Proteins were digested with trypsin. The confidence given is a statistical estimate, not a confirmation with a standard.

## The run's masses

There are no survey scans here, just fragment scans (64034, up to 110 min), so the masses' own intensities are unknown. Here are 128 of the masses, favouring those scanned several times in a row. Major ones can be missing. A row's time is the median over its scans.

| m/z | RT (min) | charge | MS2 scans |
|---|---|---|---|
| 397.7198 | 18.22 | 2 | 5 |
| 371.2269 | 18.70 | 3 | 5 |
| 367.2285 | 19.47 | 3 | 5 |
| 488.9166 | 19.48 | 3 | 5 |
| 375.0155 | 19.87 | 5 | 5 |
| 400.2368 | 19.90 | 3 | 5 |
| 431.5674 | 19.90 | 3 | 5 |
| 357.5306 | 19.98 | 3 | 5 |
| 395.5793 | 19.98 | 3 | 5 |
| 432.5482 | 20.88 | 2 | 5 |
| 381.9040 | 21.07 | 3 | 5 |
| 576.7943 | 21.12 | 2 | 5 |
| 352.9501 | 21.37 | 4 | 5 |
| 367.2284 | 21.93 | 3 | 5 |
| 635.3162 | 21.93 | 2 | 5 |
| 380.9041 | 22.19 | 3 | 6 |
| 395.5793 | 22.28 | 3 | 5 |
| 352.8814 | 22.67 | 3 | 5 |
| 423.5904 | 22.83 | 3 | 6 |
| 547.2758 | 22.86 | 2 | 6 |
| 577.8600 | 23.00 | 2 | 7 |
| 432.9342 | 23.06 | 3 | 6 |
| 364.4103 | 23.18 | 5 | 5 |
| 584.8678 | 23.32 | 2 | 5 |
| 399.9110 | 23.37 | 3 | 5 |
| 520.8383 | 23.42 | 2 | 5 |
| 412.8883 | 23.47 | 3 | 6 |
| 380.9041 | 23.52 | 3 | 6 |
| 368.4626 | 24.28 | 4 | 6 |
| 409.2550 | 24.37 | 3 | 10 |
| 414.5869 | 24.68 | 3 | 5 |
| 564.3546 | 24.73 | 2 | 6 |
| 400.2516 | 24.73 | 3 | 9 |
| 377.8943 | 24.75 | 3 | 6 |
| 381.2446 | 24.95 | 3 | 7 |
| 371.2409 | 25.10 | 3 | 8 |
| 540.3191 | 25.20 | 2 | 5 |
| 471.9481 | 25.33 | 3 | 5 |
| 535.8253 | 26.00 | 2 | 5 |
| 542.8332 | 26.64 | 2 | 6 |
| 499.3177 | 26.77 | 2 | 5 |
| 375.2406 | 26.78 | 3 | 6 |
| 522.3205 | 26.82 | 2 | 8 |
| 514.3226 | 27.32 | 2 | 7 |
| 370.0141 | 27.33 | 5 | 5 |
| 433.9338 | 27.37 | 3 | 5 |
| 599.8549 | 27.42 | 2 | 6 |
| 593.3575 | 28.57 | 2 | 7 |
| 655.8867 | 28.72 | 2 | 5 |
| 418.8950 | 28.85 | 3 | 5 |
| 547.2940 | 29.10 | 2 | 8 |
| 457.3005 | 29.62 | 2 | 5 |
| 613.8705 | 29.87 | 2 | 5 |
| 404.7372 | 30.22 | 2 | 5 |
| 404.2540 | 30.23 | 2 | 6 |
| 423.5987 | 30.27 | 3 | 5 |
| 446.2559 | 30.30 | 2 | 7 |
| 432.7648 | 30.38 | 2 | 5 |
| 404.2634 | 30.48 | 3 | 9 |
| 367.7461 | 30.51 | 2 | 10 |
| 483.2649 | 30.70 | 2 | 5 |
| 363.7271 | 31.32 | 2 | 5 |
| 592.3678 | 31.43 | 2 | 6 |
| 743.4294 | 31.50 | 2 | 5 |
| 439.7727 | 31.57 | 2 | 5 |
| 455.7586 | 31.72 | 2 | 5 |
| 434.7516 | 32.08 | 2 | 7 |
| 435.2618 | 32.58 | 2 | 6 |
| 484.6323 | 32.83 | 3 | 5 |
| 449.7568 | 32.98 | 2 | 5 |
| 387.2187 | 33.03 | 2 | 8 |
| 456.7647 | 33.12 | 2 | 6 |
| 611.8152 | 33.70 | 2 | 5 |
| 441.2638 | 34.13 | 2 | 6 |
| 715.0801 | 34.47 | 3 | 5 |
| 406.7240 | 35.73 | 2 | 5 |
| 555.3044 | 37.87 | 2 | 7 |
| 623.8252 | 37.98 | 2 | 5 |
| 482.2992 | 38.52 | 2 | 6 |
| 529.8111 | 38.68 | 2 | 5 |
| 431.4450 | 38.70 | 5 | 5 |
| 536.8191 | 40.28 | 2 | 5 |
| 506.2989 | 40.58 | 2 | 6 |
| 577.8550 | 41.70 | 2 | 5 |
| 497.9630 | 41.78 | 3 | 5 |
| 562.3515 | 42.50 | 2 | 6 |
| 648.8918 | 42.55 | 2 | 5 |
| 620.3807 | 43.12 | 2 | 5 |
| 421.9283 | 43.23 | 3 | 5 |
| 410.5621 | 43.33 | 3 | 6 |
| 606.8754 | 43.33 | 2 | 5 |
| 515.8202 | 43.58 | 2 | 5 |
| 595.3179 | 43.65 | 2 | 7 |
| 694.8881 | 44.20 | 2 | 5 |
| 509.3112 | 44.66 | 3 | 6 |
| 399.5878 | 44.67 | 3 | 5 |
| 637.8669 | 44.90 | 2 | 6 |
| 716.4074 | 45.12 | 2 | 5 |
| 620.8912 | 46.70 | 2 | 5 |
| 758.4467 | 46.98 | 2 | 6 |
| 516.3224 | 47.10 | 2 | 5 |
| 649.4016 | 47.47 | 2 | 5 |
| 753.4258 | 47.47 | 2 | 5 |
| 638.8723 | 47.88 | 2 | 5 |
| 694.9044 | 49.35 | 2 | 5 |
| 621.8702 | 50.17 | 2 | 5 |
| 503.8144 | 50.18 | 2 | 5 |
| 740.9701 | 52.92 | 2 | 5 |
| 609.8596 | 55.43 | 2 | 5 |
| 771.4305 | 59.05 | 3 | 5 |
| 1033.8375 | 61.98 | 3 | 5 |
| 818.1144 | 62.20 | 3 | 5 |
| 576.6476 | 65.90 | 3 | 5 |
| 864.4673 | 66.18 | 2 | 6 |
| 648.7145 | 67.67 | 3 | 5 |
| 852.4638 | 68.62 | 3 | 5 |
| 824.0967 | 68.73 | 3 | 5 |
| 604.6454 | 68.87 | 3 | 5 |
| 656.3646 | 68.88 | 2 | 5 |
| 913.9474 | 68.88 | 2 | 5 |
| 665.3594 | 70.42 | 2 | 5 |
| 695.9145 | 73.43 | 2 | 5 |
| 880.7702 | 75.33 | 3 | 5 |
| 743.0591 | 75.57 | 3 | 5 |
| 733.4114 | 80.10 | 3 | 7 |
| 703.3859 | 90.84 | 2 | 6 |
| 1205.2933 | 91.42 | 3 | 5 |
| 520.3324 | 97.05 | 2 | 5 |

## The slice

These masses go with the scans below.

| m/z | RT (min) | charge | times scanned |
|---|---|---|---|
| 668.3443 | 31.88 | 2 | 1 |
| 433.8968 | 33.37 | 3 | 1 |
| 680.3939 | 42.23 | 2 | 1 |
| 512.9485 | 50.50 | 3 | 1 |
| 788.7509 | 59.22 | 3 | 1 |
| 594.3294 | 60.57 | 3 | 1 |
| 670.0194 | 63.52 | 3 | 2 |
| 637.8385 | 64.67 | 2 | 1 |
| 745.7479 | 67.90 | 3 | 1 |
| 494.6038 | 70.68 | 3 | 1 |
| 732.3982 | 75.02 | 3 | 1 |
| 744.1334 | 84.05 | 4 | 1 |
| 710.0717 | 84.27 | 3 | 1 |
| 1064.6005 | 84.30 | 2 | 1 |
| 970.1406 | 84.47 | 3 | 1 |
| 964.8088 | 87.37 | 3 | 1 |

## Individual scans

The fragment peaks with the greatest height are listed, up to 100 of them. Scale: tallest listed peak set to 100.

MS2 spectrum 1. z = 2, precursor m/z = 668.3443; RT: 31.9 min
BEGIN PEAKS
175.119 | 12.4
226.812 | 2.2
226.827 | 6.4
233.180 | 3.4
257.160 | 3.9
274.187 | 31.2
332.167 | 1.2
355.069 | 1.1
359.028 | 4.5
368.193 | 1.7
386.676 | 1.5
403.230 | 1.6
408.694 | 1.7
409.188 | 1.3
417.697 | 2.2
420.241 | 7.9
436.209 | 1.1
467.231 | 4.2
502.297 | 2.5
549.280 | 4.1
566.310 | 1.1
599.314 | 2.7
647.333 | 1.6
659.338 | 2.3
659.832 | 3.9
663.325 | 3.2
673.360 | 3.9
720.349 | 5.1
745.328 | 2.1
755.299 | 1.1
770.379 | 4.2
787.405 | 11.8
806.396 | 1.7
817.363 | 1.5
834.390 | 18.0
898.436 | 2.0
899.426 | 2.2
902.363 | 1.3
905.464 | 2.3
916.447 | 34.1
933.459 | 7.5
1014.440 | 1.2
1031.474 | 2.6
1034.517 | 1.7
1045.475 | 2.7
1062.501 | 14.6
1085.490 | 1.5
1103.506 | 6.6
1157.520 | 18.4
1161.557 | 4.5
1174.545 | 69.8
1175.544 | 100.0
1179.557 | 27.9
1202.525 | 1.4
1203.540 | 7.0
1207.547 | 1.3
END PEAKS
Leading candidate: [+304.2071]-DENGNVEVR (almost certain)
Interpreted peaks:
- 175.119: y1
- 274.187: y2
- 403.230: y3
- 502.297: y4
- 673.360: y6
- 787.405: y7
- 916.447: y8
- 420.241: b1
- 549.280: b2
- 663.325: b3
- 720.349: b4
- 834.390: b5
- 933.459: b6
- 1062.501: b7
- 257.160: y2-NH3
- 599.314: y5-NH3
- 770.379: y7-NH3
- 898.436: y8-H2O
- 899.426: y8-NH3
- 817.363: b5-NH3
- 1045.475: b7-NH3
- 806.396: a5
- 905.464: a6
- 659.338: prec-H2O^2
- 659.832: prec-NH3^2

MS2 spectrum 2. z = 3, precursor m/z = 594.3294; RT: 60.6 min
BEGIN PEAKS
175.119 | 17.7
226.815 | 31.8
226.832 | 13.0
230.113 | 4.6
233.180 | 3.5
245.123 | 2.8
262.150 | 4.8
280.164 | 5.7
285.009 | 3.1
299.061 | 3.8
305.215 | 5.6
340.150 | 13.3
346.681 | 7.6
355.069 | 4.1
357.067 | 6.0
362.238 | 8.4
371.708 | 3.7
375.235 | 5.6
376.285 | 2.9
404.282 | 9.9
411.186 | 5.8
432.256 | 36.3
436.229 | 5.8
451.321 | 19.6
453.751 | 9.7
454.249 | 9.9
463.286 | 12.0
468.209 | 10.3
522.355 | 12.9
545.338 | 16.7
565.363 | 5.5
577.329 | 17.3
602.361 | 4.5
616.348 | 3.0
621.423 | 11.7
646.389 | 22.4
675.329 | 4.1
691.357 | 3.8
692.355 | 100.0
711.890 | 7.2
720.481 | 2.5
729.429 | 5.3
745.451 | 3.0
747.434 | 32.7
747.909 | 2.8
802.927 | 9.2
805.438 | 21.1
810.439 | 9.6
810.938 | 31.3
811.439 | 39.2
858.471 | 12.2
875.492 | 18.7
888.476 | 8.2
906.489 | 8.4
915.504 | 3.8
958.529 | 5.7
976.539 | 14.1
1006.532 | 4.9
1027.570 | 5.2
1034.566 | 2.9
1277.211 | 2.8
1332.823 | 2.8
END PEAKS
Leading candidate: [+304.2071]-GTNDLTQTTLGLSR (almost certain)
Interpreted peaks:
- 175.119: y1
- 262.150: y2
- 375.235: y3
- 432.256: y4
- 545.338: y5
- 646.389: y6
- 747.434: y7
- 875.492: y8
- 976.539: y9
- 362.238: b1
- 463.286: b2
- 577.329: b3
- 692.355: b4
- 805.438: b5
- 906.489: b6
- 245.123: y2-NH3
- 729.429: y7-H2O
- 858.471: y8-NH3
- 958.529: y9-H2O
- 675.329: b4-NH3
- 888.476: b6-H2O
- 230.113: internal-TQ
- 305.215: whole tag

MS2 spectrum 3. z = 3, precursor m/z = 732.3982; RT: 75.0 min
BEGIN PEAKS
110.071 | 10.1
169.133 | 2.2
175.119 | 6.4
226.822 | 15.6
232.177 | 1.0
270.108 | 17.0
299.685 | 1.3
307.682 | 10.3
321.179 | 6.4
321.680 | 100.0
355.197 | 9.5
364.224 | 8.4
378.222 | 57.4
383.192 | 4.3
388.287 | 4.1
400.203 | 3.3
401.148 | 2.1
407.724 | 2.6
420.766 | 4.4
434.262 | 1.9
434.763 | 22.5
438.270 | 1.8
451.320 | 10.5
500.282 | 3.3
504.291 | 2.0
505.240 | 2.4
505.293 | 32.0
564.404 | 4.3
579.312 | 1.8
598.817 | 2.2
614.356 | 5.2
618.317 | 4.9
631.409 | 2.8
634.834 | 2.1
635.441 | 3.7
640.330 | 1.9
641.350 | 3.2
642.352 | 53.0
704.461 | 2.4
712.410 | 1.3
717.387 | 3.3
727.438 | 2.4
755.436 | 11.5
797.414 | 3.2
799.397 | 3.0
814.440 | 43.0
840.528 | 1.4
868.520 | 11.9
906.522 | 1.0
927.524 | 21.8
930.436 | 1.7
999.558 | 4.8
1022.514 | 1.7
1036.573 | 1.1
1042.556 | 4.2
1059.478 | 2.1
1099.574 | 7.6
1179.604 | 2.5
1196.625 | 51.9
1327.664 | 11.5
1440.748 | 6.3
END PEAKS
Leading candidate: [+304.2071]-AEHILMPGDIPVIQSDR (almost certain)
Interpreted peaks:
- 175.119: y1
- 505.240: y4
- 618.317: y5
- 717.387: y6
- 814.440: y7
- 407.724: y7^2
- 927.524: y8
- 1042.556: y9
- 1099.574: y10
- 1196.625: y11
- 598.817: y11^2
- 1327.664: y12
- 1440.748: y13
- 505.293: b2
- 642.352: b3
- 321.680: b3^2
- 755.436: b4
- 378.222: b4^2
- 868.520: b5
- 434.763: b5^2
- 999.558: b6
- 500.282: b6^2
- 634.834: b9^2
- 797.414: y7-NH3
- 1179.604: y11-NH3
- 614.356: a3
- 727.438: a4
- 840.528: a5
- 270.108: internal-PGD
- 383.192: internal-PGDI
- 401.148: internal-MPGD
- 438.270: internal-PVIQ
- 579.312: internal-PGDIPV
- 640.330: internal-PVIQSD
- 110.071: imm(H)

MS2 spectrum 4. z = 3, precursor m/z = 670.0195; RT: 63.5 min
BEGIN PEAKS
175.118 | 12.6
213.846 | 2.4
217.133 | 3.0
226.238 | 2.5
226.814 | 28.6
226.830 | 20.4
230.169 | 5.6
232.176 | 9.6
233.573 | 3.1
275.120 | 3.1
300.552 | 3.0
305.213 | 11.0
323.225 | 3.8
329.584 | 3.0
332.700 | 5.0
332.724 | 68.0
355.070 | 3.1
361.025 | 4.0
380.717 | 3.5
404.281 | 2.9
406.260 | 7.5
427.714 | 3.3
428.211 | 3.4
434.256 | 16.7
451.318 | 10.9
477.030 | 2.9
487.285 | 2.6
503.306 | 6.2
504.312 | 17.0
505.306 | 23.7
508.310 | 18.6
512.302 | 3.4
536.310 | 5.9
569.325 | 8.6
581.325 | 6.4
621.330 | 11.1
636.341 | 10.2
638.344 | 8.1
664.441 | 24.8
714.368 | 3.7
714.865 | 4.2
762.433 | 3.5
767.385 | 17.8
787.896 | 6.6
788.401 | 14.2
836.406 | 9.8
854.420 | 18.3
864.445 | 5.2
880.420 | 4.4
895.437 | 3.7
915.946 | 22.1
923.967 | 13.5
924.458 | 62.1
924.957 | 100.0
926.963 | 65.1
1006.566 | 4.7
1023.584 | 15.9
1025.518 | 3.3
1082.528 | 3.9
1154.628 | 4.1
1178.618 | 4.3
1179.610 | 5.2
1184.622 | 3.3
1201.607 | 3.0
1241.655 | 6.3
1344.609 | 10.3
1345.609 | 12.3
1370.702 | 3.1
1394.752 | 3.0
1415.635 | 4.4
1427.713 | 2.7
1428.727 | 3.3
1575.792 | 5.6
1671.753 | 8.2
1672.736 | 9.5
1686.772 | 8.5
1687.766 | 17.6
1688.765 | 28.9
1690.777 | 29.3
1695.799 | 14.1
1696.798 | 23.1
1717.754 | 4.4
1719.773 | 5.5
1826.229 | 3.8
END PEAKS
Leading candidate: [+304.2071]-EFGESMPFDGK[+304.2071]R (almost certain)
Interpreted peaks:
- 175.118: y1
- 664.441: y3
- 332.724: y3^2
- 1023.584: y6
- 512.302: y6^2
- 1154.628: y7
- 1241.655: y8
- 621.330: y8^2
- 1370.702: y9
- 1427.713: y10
- 714.368: y10^2
- 787.896: y11^2
- 434.256: b1
- 581.325: b2
- 638.344: b3
- 767.385: b4
- 854.420: b5
- 1082.528: b7
- 1344.609: b9
- 762.433: y4-NH3
- 1006.566: y6-NH3
- 836.406: b5-H2O
- 406.260: a1
- 305.213: whole tag
- 714.865: y10^2 isotope
- 1345.609: b9 isotope
- 1428.727: y10 isotope

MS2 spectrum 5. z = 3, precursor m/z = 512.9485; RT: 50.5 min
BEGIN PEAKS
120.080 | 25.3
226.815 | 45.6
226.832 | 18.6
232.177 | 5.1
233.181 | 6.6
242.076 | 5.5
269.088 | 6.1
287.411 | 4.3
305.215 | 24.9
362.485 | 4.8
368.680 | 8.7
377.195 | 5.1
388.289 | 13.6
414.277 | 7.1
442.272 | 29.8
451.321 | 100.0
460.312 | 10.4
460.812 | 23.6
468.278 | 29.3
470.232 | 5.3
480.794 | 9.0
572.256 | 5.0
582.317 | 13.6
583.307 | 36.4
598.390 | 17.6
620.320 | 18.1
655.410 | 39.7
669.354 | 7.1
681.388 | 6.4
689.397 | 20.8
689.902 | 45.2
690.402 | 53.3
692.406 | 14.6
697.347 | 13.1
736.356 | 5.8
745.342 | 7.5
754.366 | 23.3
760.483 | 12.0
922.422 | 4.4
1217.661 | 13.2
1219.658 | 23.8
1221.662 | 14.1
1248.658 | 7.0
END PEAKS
Leading candidate: [+304.2071]-YDNGQGFK[+304.2071] (almost certain)
Interpreted peaks:
- 451.321: y1
- 598.390: y2
- 655.410: y3
- 468.278: b1
- 583.307: b2
- 697.347: b3
- 754.366: b4
- 736.356: b4-H2O
- 922.422: b6-NH3
- 669.354: a3
- 120.080: imm(F)
- 305.215: whole tag

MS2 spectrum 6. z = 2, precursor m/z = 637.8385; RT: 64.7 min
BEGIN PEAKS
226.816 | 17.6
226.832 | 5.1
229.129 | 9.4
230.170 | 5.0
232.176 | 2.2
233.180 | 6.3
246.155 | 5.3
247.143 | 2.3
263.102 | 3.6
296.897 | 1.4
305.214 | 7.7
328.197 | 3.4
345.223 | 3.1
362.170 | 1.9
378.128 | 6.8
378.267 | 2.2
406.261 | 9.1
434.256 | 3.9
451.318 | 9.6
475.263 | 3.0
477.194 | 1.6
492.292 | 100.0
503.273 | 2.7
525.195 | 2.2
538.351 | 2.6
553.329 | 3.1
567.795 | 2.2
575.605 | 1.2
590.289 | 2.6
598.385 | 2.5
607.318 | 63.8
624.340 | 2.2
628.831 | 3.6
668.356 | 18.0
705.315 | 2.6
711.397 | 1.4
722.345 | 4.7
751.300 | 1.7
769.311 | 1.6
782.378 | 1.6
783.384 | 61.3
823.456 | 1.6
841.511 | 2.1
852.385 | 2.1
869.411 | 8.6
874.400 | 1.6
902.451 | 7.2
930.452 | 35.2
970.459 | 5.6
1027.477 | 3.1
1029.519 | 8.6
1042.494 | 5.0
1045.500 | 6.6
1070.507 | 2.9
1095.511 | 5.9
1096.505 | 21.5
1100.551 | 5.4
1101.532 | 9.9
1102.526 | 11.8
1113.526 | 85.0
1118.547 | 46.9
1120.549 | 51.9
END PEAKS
Leading candidate: [+304.2071]-TFDDFVAR (almost certain)
Interpreted peaks:
- 246.155: y2
- 345.223: y3
- 492.292: y4
- 607.318: y5
- 722.345: y6
- 869.411: y7
- 406.261: b1
- 553.329: b2
- 668.356: b3
- 783.384: b4
- 930.452: b5
- 1029.519: b6
- 1100.551: b7
- 229.129: y2-NH3
- 328.197: y3-NH3
- 475.263: y4-NH3
- 590.289: y5-NH3
- 705.315: y6-NH3
- 852.385: y7-NH3
- 378.267: a1
- 902.451: a5
- 628.831: prec-H2O^2
- 247.143: internal-FV
- 263.102: internal-FD
- 362.170: internal-DFV
- 378.128: internal-FDD
- 477.194: internal-DDFV
- 525.195: internal-FDDF
- 305.214: whole tag

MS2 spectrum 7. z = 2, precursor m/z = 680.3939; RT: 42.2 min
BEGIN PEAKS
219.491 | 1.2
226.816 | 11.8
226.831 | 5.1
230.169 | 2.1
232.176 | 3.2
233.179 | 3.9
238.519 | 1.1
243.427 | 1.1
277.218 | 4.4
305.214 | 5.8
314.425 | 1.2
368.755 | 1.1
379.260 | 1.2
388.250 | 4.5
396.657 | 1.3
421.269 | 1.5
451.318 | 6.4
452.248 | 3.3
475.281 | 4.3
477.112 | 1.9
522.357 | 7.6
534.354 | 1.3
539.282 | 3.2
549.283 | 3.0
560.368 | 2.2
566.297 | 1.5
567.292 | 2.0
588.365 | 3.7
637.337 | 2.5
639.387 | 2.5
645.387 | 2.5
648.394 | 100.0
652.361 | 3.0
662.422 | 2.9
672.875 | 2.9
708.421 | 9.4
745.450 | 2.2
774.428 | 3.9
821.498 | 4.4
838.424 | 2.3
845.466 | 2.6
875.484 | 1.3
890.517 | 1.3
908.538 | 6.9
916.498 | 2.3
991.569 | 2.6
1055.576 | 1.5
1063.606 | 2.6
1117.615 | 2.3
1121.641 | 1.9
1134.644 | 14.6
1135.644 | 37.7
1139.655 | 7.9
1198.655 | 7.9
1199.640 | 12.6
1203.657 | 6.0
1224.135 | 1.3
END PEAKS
Leading candidate: [+304.2071]-M[+15.9949]SIGEAK[+304.2071] (highly likely)
Interpreted peaks:
- 451.318: y1
- 522.357: y2
- 708.421: y4
- 821.498: y5
- 908.538: y6
- 452.248: b1
- 539.282: b2
- 652.361: b3
- 838.424: b5
- 890.517: y6-H2O
- 475.281: b2-CH4SO
- 588.365: b3-CH4SO
- 645.387: b4-CH4SO
- 774.428: b5-CH4SO
- 845.466: b6-CH4SO
- 648.394: prec-CH4SO^2
- 305.214: whole tag

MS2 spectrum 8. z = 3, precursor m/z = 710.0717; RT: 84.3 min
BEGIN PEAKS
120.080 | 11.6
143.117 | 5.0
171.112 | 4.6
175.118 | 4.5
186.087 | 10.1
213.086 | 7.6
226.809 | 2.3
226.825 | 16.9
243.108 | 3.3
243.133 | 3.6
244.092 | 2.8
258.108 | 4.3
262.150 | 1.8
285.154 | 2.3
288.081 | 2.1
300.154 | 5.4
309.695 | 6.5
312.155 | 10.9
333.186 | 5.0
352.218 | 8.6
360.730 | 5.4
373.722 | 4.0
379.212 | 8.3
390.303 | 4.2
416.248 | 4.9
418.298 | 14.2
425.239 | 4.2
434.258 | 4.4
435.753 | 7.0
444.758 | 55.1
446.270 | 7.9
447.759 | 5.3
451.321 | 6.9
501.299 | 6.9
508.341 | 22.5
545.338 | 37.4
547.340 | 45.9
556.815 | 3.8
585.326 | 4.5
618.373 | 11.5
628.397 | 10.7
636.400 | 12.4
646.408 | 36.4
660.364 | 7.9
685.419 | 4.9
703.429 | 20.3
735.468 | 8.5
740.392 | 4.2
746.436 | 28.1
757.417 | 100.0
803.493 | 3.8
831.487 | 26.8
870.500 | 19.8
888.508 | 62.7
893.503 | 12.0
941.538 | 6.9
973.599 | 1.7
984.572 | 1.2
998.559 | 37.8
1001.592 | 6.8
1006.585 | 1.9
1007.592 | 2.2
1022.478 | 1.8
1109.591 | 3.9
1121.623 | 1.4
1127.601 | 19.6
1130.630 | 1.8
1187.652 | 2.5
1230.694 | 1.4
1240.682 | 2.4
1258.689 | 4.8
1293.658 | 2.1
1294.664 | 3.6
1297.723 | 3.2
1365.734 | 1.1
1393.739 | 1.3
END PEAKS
Leading candidate: [+304.2071]-IEVGQGLEGAIPDVIASR (almost certain)
Interpreted peaks:
- 175.118: y1
- 262.150: y2
- 333.186: y3
- 446.270: y4
- 545.338: y5
- 660.364: y6
- 757.417: y7
- 379.212: y7^2
- 870.500: y8
- 435.753: y8^2
- 941.538: y9
- 998.559: y10
- 1127.601: y11
- 1240.682: y12
- 418.298: b1
- 547.340: b2
- 646.408: b3
- 703.429: b4
- 831.487: b5
- 888.508: b6
- 1001.592: b7
- 1130.630: b8
- 1187.652: b9
- 1258.689: b10
- 740.392: y7-NH3
- 1109.591: y11-H2O
- 628.397: b3-H2O
- 685.419: b4-H2O
- 984.572: b7-NH3
- 390.303: a1
- 803.493: a5
- 973.599: a7
- 1230.694: a10
- 143.117: internal-GL-CO
- 171.112: internal-GL
- 186.087: internal-GQ
- 213.086: internal-PD
- 243.108: internal-GQG
- 243.133: internal-LE
- 258.108: internal-EGA
- 285.154: internal-VGQ
- 300.154: internal-GLE
- 312.155: internal-PDV
- 425.239: internal-IPDV

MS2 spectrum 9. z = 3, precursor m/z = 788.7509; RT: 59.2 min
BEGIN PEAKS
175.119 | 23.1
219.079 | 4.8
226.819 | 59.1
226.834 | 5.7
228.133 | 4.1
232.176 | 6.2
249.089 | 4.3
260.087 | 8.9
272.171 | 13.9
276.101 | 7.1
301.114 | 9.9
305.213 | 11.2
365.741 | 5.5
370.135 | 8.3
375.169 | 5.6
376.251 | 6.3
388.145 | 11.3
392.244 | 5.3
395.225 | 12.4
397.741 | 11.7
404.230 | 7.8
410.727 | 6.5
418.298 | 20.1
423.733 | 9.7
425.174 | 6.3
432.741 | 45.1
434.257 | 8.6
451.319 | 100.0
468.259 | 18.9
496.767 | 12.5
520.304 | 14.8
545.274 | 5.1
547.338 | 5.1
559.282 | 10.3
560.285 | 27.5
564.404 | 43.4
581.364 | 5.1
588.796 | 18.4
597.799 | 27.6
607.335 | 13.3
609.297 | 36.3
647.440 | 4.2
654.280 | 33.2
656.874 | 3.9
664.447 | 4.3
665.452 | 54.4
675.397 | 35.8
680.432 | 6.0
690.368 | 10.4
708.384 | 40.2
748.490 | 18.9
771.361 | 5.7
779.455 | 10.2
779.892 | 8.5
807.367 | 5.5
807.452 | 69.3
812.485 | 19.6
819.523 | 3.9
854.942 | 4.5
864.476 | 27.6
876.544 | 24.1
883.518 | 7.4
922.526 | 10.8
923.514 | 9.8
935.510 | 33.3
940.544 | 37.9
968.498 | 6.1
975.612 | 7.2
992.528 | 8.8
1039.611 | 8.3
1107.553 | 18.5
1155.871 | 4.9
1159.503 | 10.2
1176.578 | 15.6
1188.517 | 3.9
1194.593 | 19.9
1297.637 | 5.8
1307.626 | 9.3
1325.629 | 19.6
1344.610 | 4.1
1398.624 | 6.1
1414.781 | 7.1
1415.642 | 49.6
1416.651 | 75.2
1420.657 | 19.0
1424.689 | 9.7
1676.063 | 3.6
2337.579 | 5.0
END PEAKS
Leading candidate: [+304.2071]-SQSTVGAGDSMVGAM[+15.9949]TLK[+304.2071] (almost certain)
Interpreted peaks:
- 451.319: y1
- 564.404: y2
- 665.452: y3
- 812.485: y4
- 883.518: y5
- 940.544: y6
- 1039.611: y7
- 392.244: b1
- 520.304: b2
- 607.335: b3
- 708.384: b4
- 807.452: b5
- 864.476: b6
- 935.510: b7
- 992.528: b8
- 1107.553: b9
- 1194.593: b10
- 1325.629: b11
- 1424.689: b12
- 647.440: y3-H2O
- 748.490: y4-CH4SO
- 397.741: y4-H2O^2
- 819.523: y5-CH4SO
- 876.544: y6-CH4SO
- 922.526: y6-H2O
- 923.514: y6-NH3
- 975.612: y7-CH4SO
- 690.368: b4-H2O
- 1176.578: b10-H2O
- 1307.626: b11-H2O
- 779.455: a5
- 1297.637: a11
- 219.079: internal-SM
- 228.133: internal-VGA
- 249.089: internal-M[+15.9949]T
- 260.087: internal-GDS
- 276.101: internal-GAM[+15.9949]
- 301.114: internal-GAGD
- 375.169: internal-SMVG
- 305.213: whole tag

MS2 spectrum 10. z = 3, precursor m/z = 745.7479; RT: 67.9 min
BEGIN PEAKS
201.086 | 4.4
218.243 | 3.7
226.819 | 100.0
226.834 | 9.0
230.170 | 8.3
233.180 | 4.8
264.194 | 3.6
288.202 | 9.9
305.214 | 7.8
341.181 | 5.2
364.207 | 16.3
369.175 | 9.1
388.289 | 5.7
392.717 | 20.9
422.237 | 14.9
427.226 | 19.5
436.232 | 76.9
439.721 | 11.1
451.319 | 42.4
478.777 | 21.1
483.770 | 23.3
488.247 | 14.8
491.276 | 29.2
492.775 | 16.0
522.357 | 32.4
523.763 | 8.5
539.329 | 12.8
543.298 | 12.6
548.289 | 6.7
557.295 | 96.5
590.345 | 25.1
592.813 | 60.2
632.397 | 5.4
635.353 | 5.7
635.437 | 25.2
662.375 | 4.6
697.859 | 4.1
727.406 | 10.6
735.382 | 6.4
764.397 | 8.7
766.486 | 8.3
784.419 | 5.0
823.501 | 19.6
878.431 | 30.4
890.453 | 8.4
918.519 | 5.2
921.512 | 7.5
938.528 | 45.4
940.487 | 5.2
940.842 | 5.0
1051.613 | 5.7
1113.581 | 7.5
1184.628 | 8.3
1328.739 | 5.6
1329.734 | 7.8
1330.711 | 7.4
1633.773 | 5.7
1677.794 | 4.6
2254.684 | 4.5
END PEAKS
Leading candidate: [+304.2071]-ADVHGSLEAIN[+0.9840]GMLAK[+304.2071] (almost certain)
Interpreted peaks:
- 451.319: y1
- 522.357: y2
- 635.437: y3
- 766.486: y4
- 823.501: y5
- 938.528: y6
- 1051.613: y7
- 491.276: b2
- 590.345: b3
- 727.406: b4
- 364.207: b4^2
- 784.419: b5
- 392.717: b5^2
- 436.232: b6^2
- 492.775: b7^2
- 1113.581: b8
- 557.295: b8^2
- 1184.628: b9
- 592.813: b9^2
- 735.382: b12^2
- 921.512: y6-NH3
- 427.226: b6-H2O^2
- 483.770: b7-H2O^2
- 548.289: b8-H2O^2
- 697.859: b11-H2O^2
- 201.086: internal-EA
- 305.214: whole tag

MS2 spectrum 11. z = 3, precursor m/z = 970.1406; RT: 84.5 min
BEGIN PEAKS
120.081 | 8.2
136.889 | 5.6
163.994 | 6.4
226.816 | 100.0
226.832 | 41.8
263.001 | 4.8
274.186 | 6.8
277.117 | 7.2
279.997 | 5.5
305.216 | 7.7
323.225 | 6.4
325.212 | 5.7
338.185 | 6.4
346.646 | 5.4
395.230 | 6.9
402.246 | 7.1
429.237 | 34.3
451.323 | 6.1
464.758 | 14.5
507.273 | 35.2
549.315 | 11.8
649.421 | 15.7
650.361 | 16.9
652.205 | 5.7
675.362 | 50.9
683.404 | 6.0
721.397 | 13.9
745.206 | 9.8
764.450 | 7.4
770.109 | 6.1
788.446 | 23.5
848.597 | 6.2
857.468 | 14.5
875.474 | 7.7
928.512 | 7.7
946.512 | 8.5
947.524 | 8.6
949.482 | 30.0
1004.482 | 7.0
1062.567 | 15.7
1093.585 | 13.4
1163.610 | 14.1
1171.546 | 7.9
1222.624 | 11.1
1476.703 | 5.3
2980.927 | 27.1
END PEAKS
Leading candidate: [+304.2071]-SDPALSAFEFDNM[+15.9949]TINNATFQVR (almost certain)
Interpreted peaks:
- 274.186: y2
- 402.246: y3
- 549.315: y4
- 650.361: y5
- 721.397: y6
- 949.482: y8
- 1062.567: y9
- 1163.610: y10
- 507.273: b2
- 675.362: b4
- 788.446: b5
- 875.474: b6
- 946.512: b7
- 1093.585: b8
- 1222.624: b9
- 857.468: b6-H2O
- 928.512: b7-H2O
- 277.117: internal-FE
- 120.081: imm(F)
- 305.216: whole tag
- 947.524: b7 isotope

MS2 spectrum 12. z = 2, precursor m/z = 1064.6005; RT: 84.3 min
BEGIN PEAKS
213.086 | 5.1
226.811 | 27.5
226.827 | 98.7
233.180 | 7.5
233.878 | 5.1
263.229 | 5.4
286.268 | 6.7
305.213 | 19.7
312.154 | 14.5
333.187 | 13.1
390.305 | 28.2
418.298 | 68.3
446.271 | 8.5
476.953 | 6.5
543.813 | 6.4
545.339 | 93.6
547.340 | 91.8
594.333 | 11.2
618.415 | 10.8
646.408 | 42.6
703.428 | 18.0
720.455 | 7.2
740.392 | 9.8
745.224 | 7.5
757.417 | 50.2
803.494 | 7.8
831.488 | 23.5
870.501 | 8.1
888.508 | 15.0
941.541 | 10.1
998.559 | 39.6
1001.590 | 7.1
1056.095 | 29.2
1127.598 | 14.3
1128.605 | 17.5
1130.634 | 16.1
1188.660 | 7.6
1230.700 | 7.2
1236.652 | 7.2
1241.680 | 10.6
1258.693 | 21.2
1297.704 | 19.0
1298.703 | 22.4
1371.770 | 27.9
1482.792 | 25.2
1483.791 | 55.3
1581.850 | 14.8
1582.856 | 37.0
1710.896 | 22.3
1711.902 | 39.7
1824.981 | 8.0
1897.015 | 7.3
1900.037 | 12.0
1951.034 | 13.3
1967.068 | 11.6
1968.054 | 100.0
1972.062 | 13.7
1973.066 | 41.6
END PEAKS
The same neutral mass as scan 8, in a different charge state and at about the same time. Recurring here: scan 8's y3, y4, y5, y7, y8, y9, y10 and y11.
Leading candidate: [+304.2071]-IEVGQGLEGAIPDVIASR (almost certain)
Interpreted peaks:
- 333.187: y3
- 446.271: y4
- 545.339: y5
- 757.417: y7
- 870.501: y8
- 941.541: y9
- 998.559: y10
- 1127.598: y11
- 1297.704: y13
- 1482.792: y15
- 1581.850: y16
- 1710.896: y17
- 418.298: b1
- 547.340: b2
- 646.408: b3
- 703.428: b4
- 831.488: b5
- 888.508: b6
- 1001.590: b7
- 1130.634: b8
- 1258.693: b10
- 1371.770: b11
- 740.392: y7-NH3
- 390.305: a1
- 618.415: a3
- 803.494: a5
- 1230.700: a10
- 213.086: internal-PD
- 312.154: internal-PDV
- 305.213: whole tag
- 1128.605: y11 isotope
- 1298.703: y13 isotope
- 1711.902: y17 isotope

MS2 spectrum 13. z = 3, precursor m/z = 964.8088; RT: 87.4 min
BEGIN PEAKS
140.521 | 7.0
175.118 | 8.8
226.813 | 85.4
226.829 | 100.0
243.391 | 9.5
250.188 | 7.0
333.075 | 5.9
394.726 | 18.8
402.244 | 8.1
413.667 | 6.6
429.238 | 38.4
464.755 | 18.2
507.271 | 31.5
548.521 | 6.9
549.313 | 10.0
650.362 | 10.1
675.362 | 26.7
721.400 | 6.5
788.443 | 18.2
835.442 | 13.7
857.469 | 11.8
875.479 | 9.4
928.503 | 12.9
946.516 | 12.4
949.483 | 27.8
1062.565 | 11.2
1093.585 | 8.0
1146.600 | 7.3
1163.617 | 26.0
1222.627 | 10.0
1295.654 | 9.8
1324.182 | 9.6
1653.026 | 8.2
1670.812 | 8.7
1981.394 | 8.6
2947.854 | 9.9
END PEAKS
Against scan 11, the neutral mass is about 16.00 Da lighter. Shared peaks include that scan's b9, y3, y4, y5, y6, y8, y9 and y10.
Leading candidate: [+304.2071]-SDPALSAFEFDNMTINNATFQVR (almost certain)
Interpreted peaks:
- 175.118: y1
- 402.244: y3
- 549.313: y4
- 650.362: y5
- 721.400: y6
- 835.442: y7
- 949.483: y8
- 1062.565: y9
- 1163.617: y10
- 507.271: b2
- 675.362: b4
- 788.443: b5
- 875.479: b6
- 946.516: b7
- 1093.585: b8
- 1222.627: b9
- 857.469: b6-H2O
- 928.503: b7-H2O

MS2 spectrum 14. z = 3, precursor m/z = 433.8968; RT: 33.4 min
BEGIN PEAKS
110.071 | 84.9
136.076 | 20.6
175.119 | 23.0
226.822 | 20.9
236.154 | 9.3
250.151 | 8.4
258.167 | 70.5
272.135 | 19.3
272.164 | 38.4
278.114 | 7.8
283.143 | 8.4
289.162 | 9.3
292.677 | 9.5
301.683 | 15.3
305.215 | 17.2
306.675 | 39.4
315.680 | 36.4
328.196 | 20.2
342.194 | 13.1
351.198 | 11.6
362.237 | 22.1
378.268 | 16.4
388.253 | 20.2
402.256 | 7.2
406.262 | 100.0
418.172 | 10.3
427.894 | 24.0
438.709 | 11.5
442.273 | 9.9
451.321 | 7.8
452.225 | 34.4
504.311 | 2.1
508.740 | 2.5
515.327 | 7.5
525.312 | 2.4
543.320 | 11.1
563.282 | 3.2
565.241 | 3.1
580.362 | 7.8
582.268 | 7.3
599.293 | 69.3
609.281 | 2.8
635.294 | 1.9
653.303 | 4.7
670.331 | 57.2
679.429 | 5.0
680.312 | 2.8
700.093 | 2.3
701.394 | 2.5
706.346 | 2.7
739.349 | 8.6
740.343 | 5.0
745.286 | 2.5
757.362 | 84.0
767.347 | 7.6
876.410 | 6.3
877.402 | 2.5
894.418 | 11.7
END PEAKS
Leading candidate: [+304.2071]-THSAFYNR (almost certain)
Interpreted peaks:
- 175.119: y1
- 289.162: y2
- 452.225: y3
- 599.293: y4
- 670.331: y5
- 757.362: y6
- 894.418: y7
- 406.262: b1
- 543.320: b2
- 272.164: b2^2
- 315.680: b3^2
- 701.394: b4
- 351.198: b4^2
- 563.282: b7^2
- 272.135: y2-NH3
- 582.268: y4-NH3
- 653.303: y5-NH3
- 739.349: y6-H2O
- 740.343: y6-NH3
- 876.410: y7-H2O
- 877.402: y7-NH3
- 438.709: y7-H2O^2
- 525.312: b2-H2O
- 306.675: b3-H2O^2
- 342.194: b4-H2O^2
- 378.268: a1
- 515.327: a2
- 427.894: prec-H2O^3
- 278.114: internal-YN
- 110.071: imm(H)
- 136.076: imm(Y)
- 305.215: whole tag

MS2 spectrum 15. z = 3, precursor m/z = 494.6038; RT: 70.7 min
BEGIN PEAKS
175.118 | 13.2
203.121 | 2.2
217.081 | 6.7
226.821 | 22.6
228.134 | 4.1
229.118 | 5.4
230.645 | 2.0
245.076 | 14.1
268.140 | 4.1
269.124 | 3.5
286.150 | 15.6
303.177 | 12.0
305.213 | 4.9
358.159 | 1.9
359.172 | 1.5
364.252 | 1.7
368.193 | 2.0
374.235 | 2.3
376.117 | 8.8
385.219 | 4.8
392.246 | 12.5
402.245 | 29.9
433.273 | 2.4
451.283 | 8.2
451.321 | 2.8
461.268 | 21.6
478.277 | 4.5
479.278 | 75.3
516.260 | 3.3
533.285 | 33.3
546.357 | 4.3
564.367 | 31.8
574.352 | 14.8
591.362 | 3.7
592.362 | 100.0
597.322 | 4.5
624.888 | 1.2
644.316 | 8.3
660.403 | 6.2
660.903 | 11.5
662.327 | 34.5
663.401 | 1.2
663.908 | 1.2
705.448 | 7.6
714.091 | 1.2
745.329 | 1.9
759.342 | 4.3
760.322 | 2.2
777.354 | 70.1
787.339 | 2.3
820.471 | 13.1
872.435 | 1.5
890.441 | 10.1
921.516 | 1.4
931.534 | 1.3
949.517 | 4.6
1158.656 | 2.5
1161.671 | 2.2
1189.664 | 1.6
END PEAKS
Leading candidate: [+304.2071]-SSLIDEMVQR (almost certain)
Interpreted peaks:
- 175.118: y1
- 303.177: y2
- 402.245: y3
- 533.285: y4
- 662.327: y5
- 777.354: y6
- 890.441: y7
- 392.246: b1
- 479.278: b2
- 592.362: b3
- 705.448: b4
- 820.471: b5
- 949.517: b6
- 286.150: y2-NH3
- 385.219: y3-NH3
- 516.260: y4-NH3
- 644.316: y5-H2O
- 759.342: y6-H2O
- 760.322: y6-NH3
- 872.435: y7-H2O
- 461.268: b2-H2O
- 574.352: b3-H2O
- 364.252: a1
- 451.283: a2
- 564.367: a3
- 921.516: a6
- 217.081: internal-DE-CO
- 228.134: internal-VQ
- 229.118: internal-ID
- 245.076: internal-DE
- 358.159: internal-IDE
- 359.172: internal-MVQ
- 376.117: internal-DEM
- 305.213: whole tag

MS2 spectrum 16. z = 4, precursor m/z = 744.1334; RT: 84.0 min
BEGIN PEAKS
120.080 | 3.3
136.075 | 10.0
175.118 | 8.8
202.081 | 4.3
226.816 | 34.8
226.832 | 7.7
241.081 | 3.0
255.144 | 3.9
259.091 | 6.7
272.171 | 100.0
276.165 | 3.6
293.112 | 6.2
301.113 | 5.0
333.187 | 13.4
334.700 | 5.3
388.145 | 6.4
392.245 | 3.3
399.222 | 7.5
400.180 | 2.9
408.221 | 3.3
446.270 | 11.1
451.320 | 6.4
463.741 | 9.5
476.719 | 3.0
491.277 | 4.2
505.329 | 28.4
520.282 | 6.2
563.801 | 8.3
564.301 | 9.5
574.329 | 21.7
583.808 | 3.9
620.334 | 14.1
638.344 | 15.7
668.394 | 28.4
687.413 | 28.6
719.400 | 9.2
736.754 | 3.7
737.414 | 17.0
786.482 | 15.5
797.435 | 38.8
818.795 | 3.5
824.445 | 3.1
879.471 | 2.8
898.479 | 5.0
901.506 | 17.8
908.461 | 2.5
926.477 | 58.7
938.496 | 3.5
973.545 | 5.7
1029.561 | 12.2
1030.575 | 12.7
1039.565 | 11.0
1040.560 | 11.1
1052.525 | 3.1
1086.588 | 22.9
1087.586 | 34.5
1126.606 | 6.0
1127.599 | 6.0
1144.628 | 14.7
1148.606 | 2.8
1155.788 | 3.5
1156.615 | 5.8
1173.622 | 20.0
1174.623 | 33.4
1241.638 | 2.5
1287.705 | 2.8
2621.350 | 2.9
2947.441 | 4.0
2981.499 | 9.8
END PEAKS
Leading candidate: [+304.2071]-DAFVSNNYDSLDALPAGSIVGTSSLR (highly likely)
Interpreted peaks:
- 175.118: y1
- 620.334: y6
- 719.400: y7
- 1144.628: y12
- 491.277: b2
- 638.344: b3
- 737.414: b4
- 824.445: b5
- 1052.525: b7
- 901.506: y9-H2O
- 1029.561: y11-H2O
- 1127.599: y12-NH3
- 564.301: y12-NH3^2
- 392.245: a1
- 120.080: imm(F)
- 136.075: imm(Y)

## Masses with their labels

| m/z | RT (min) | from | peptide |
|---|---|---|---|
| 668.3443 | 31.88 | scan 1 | [+304.2071]-DENGNVEVR |
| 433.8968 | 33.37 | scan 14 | [+304.2071]-THSAFYNR |
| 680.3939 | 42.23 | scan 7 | [+304.2071]-M[+15.9949]SIGEAK[+304.2071] |
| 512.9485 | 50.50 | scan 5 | [+304.2071]-YDNGQGFK[+304.2071] |
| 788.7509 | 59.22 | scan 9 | [+304.2071]-SQSTVGAGDSMVGAM[+15.9949]TLK[+304.2071] |
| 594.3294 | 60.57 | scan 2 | [+304.2071]-GTNDLTQTTLGLSR |
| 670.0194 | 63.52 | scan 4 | [+304.2071]-EFGESMPFDGK[+304.2071]R |
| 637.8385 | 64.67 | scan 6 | [+304.2071]-TFDDFVAR |
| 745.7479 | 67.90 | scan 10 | [+304.2071]-ADVHGSLEAIN[+0.9840]GMLAK[+304.2071] |
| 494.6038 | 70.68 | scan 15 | [+304.2071]-SSLIDEMVQR |
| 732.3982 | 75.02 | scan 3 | [+304.2071]-AEHILMPGDIPVIQSDR |
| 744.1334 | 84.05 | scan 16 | [+304.2071]-DAFVSNNYDSLDALPAGSIVGTSSLR |
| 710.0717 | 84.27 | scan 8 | [+304.2071]-IEVGQGLEGAIPDVIASR |
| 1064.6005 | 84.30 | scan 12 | [+304.2071]-IEVGQGLEGAIPDVIASR |
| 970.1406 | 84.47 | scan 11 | [+304.2071]-SDPALSAFEFDNM[+15.9949]TINNATFQVR |
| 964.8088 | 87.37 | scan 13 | [+304.2071]-SDPALSAFEFDNMTINNATFQVR |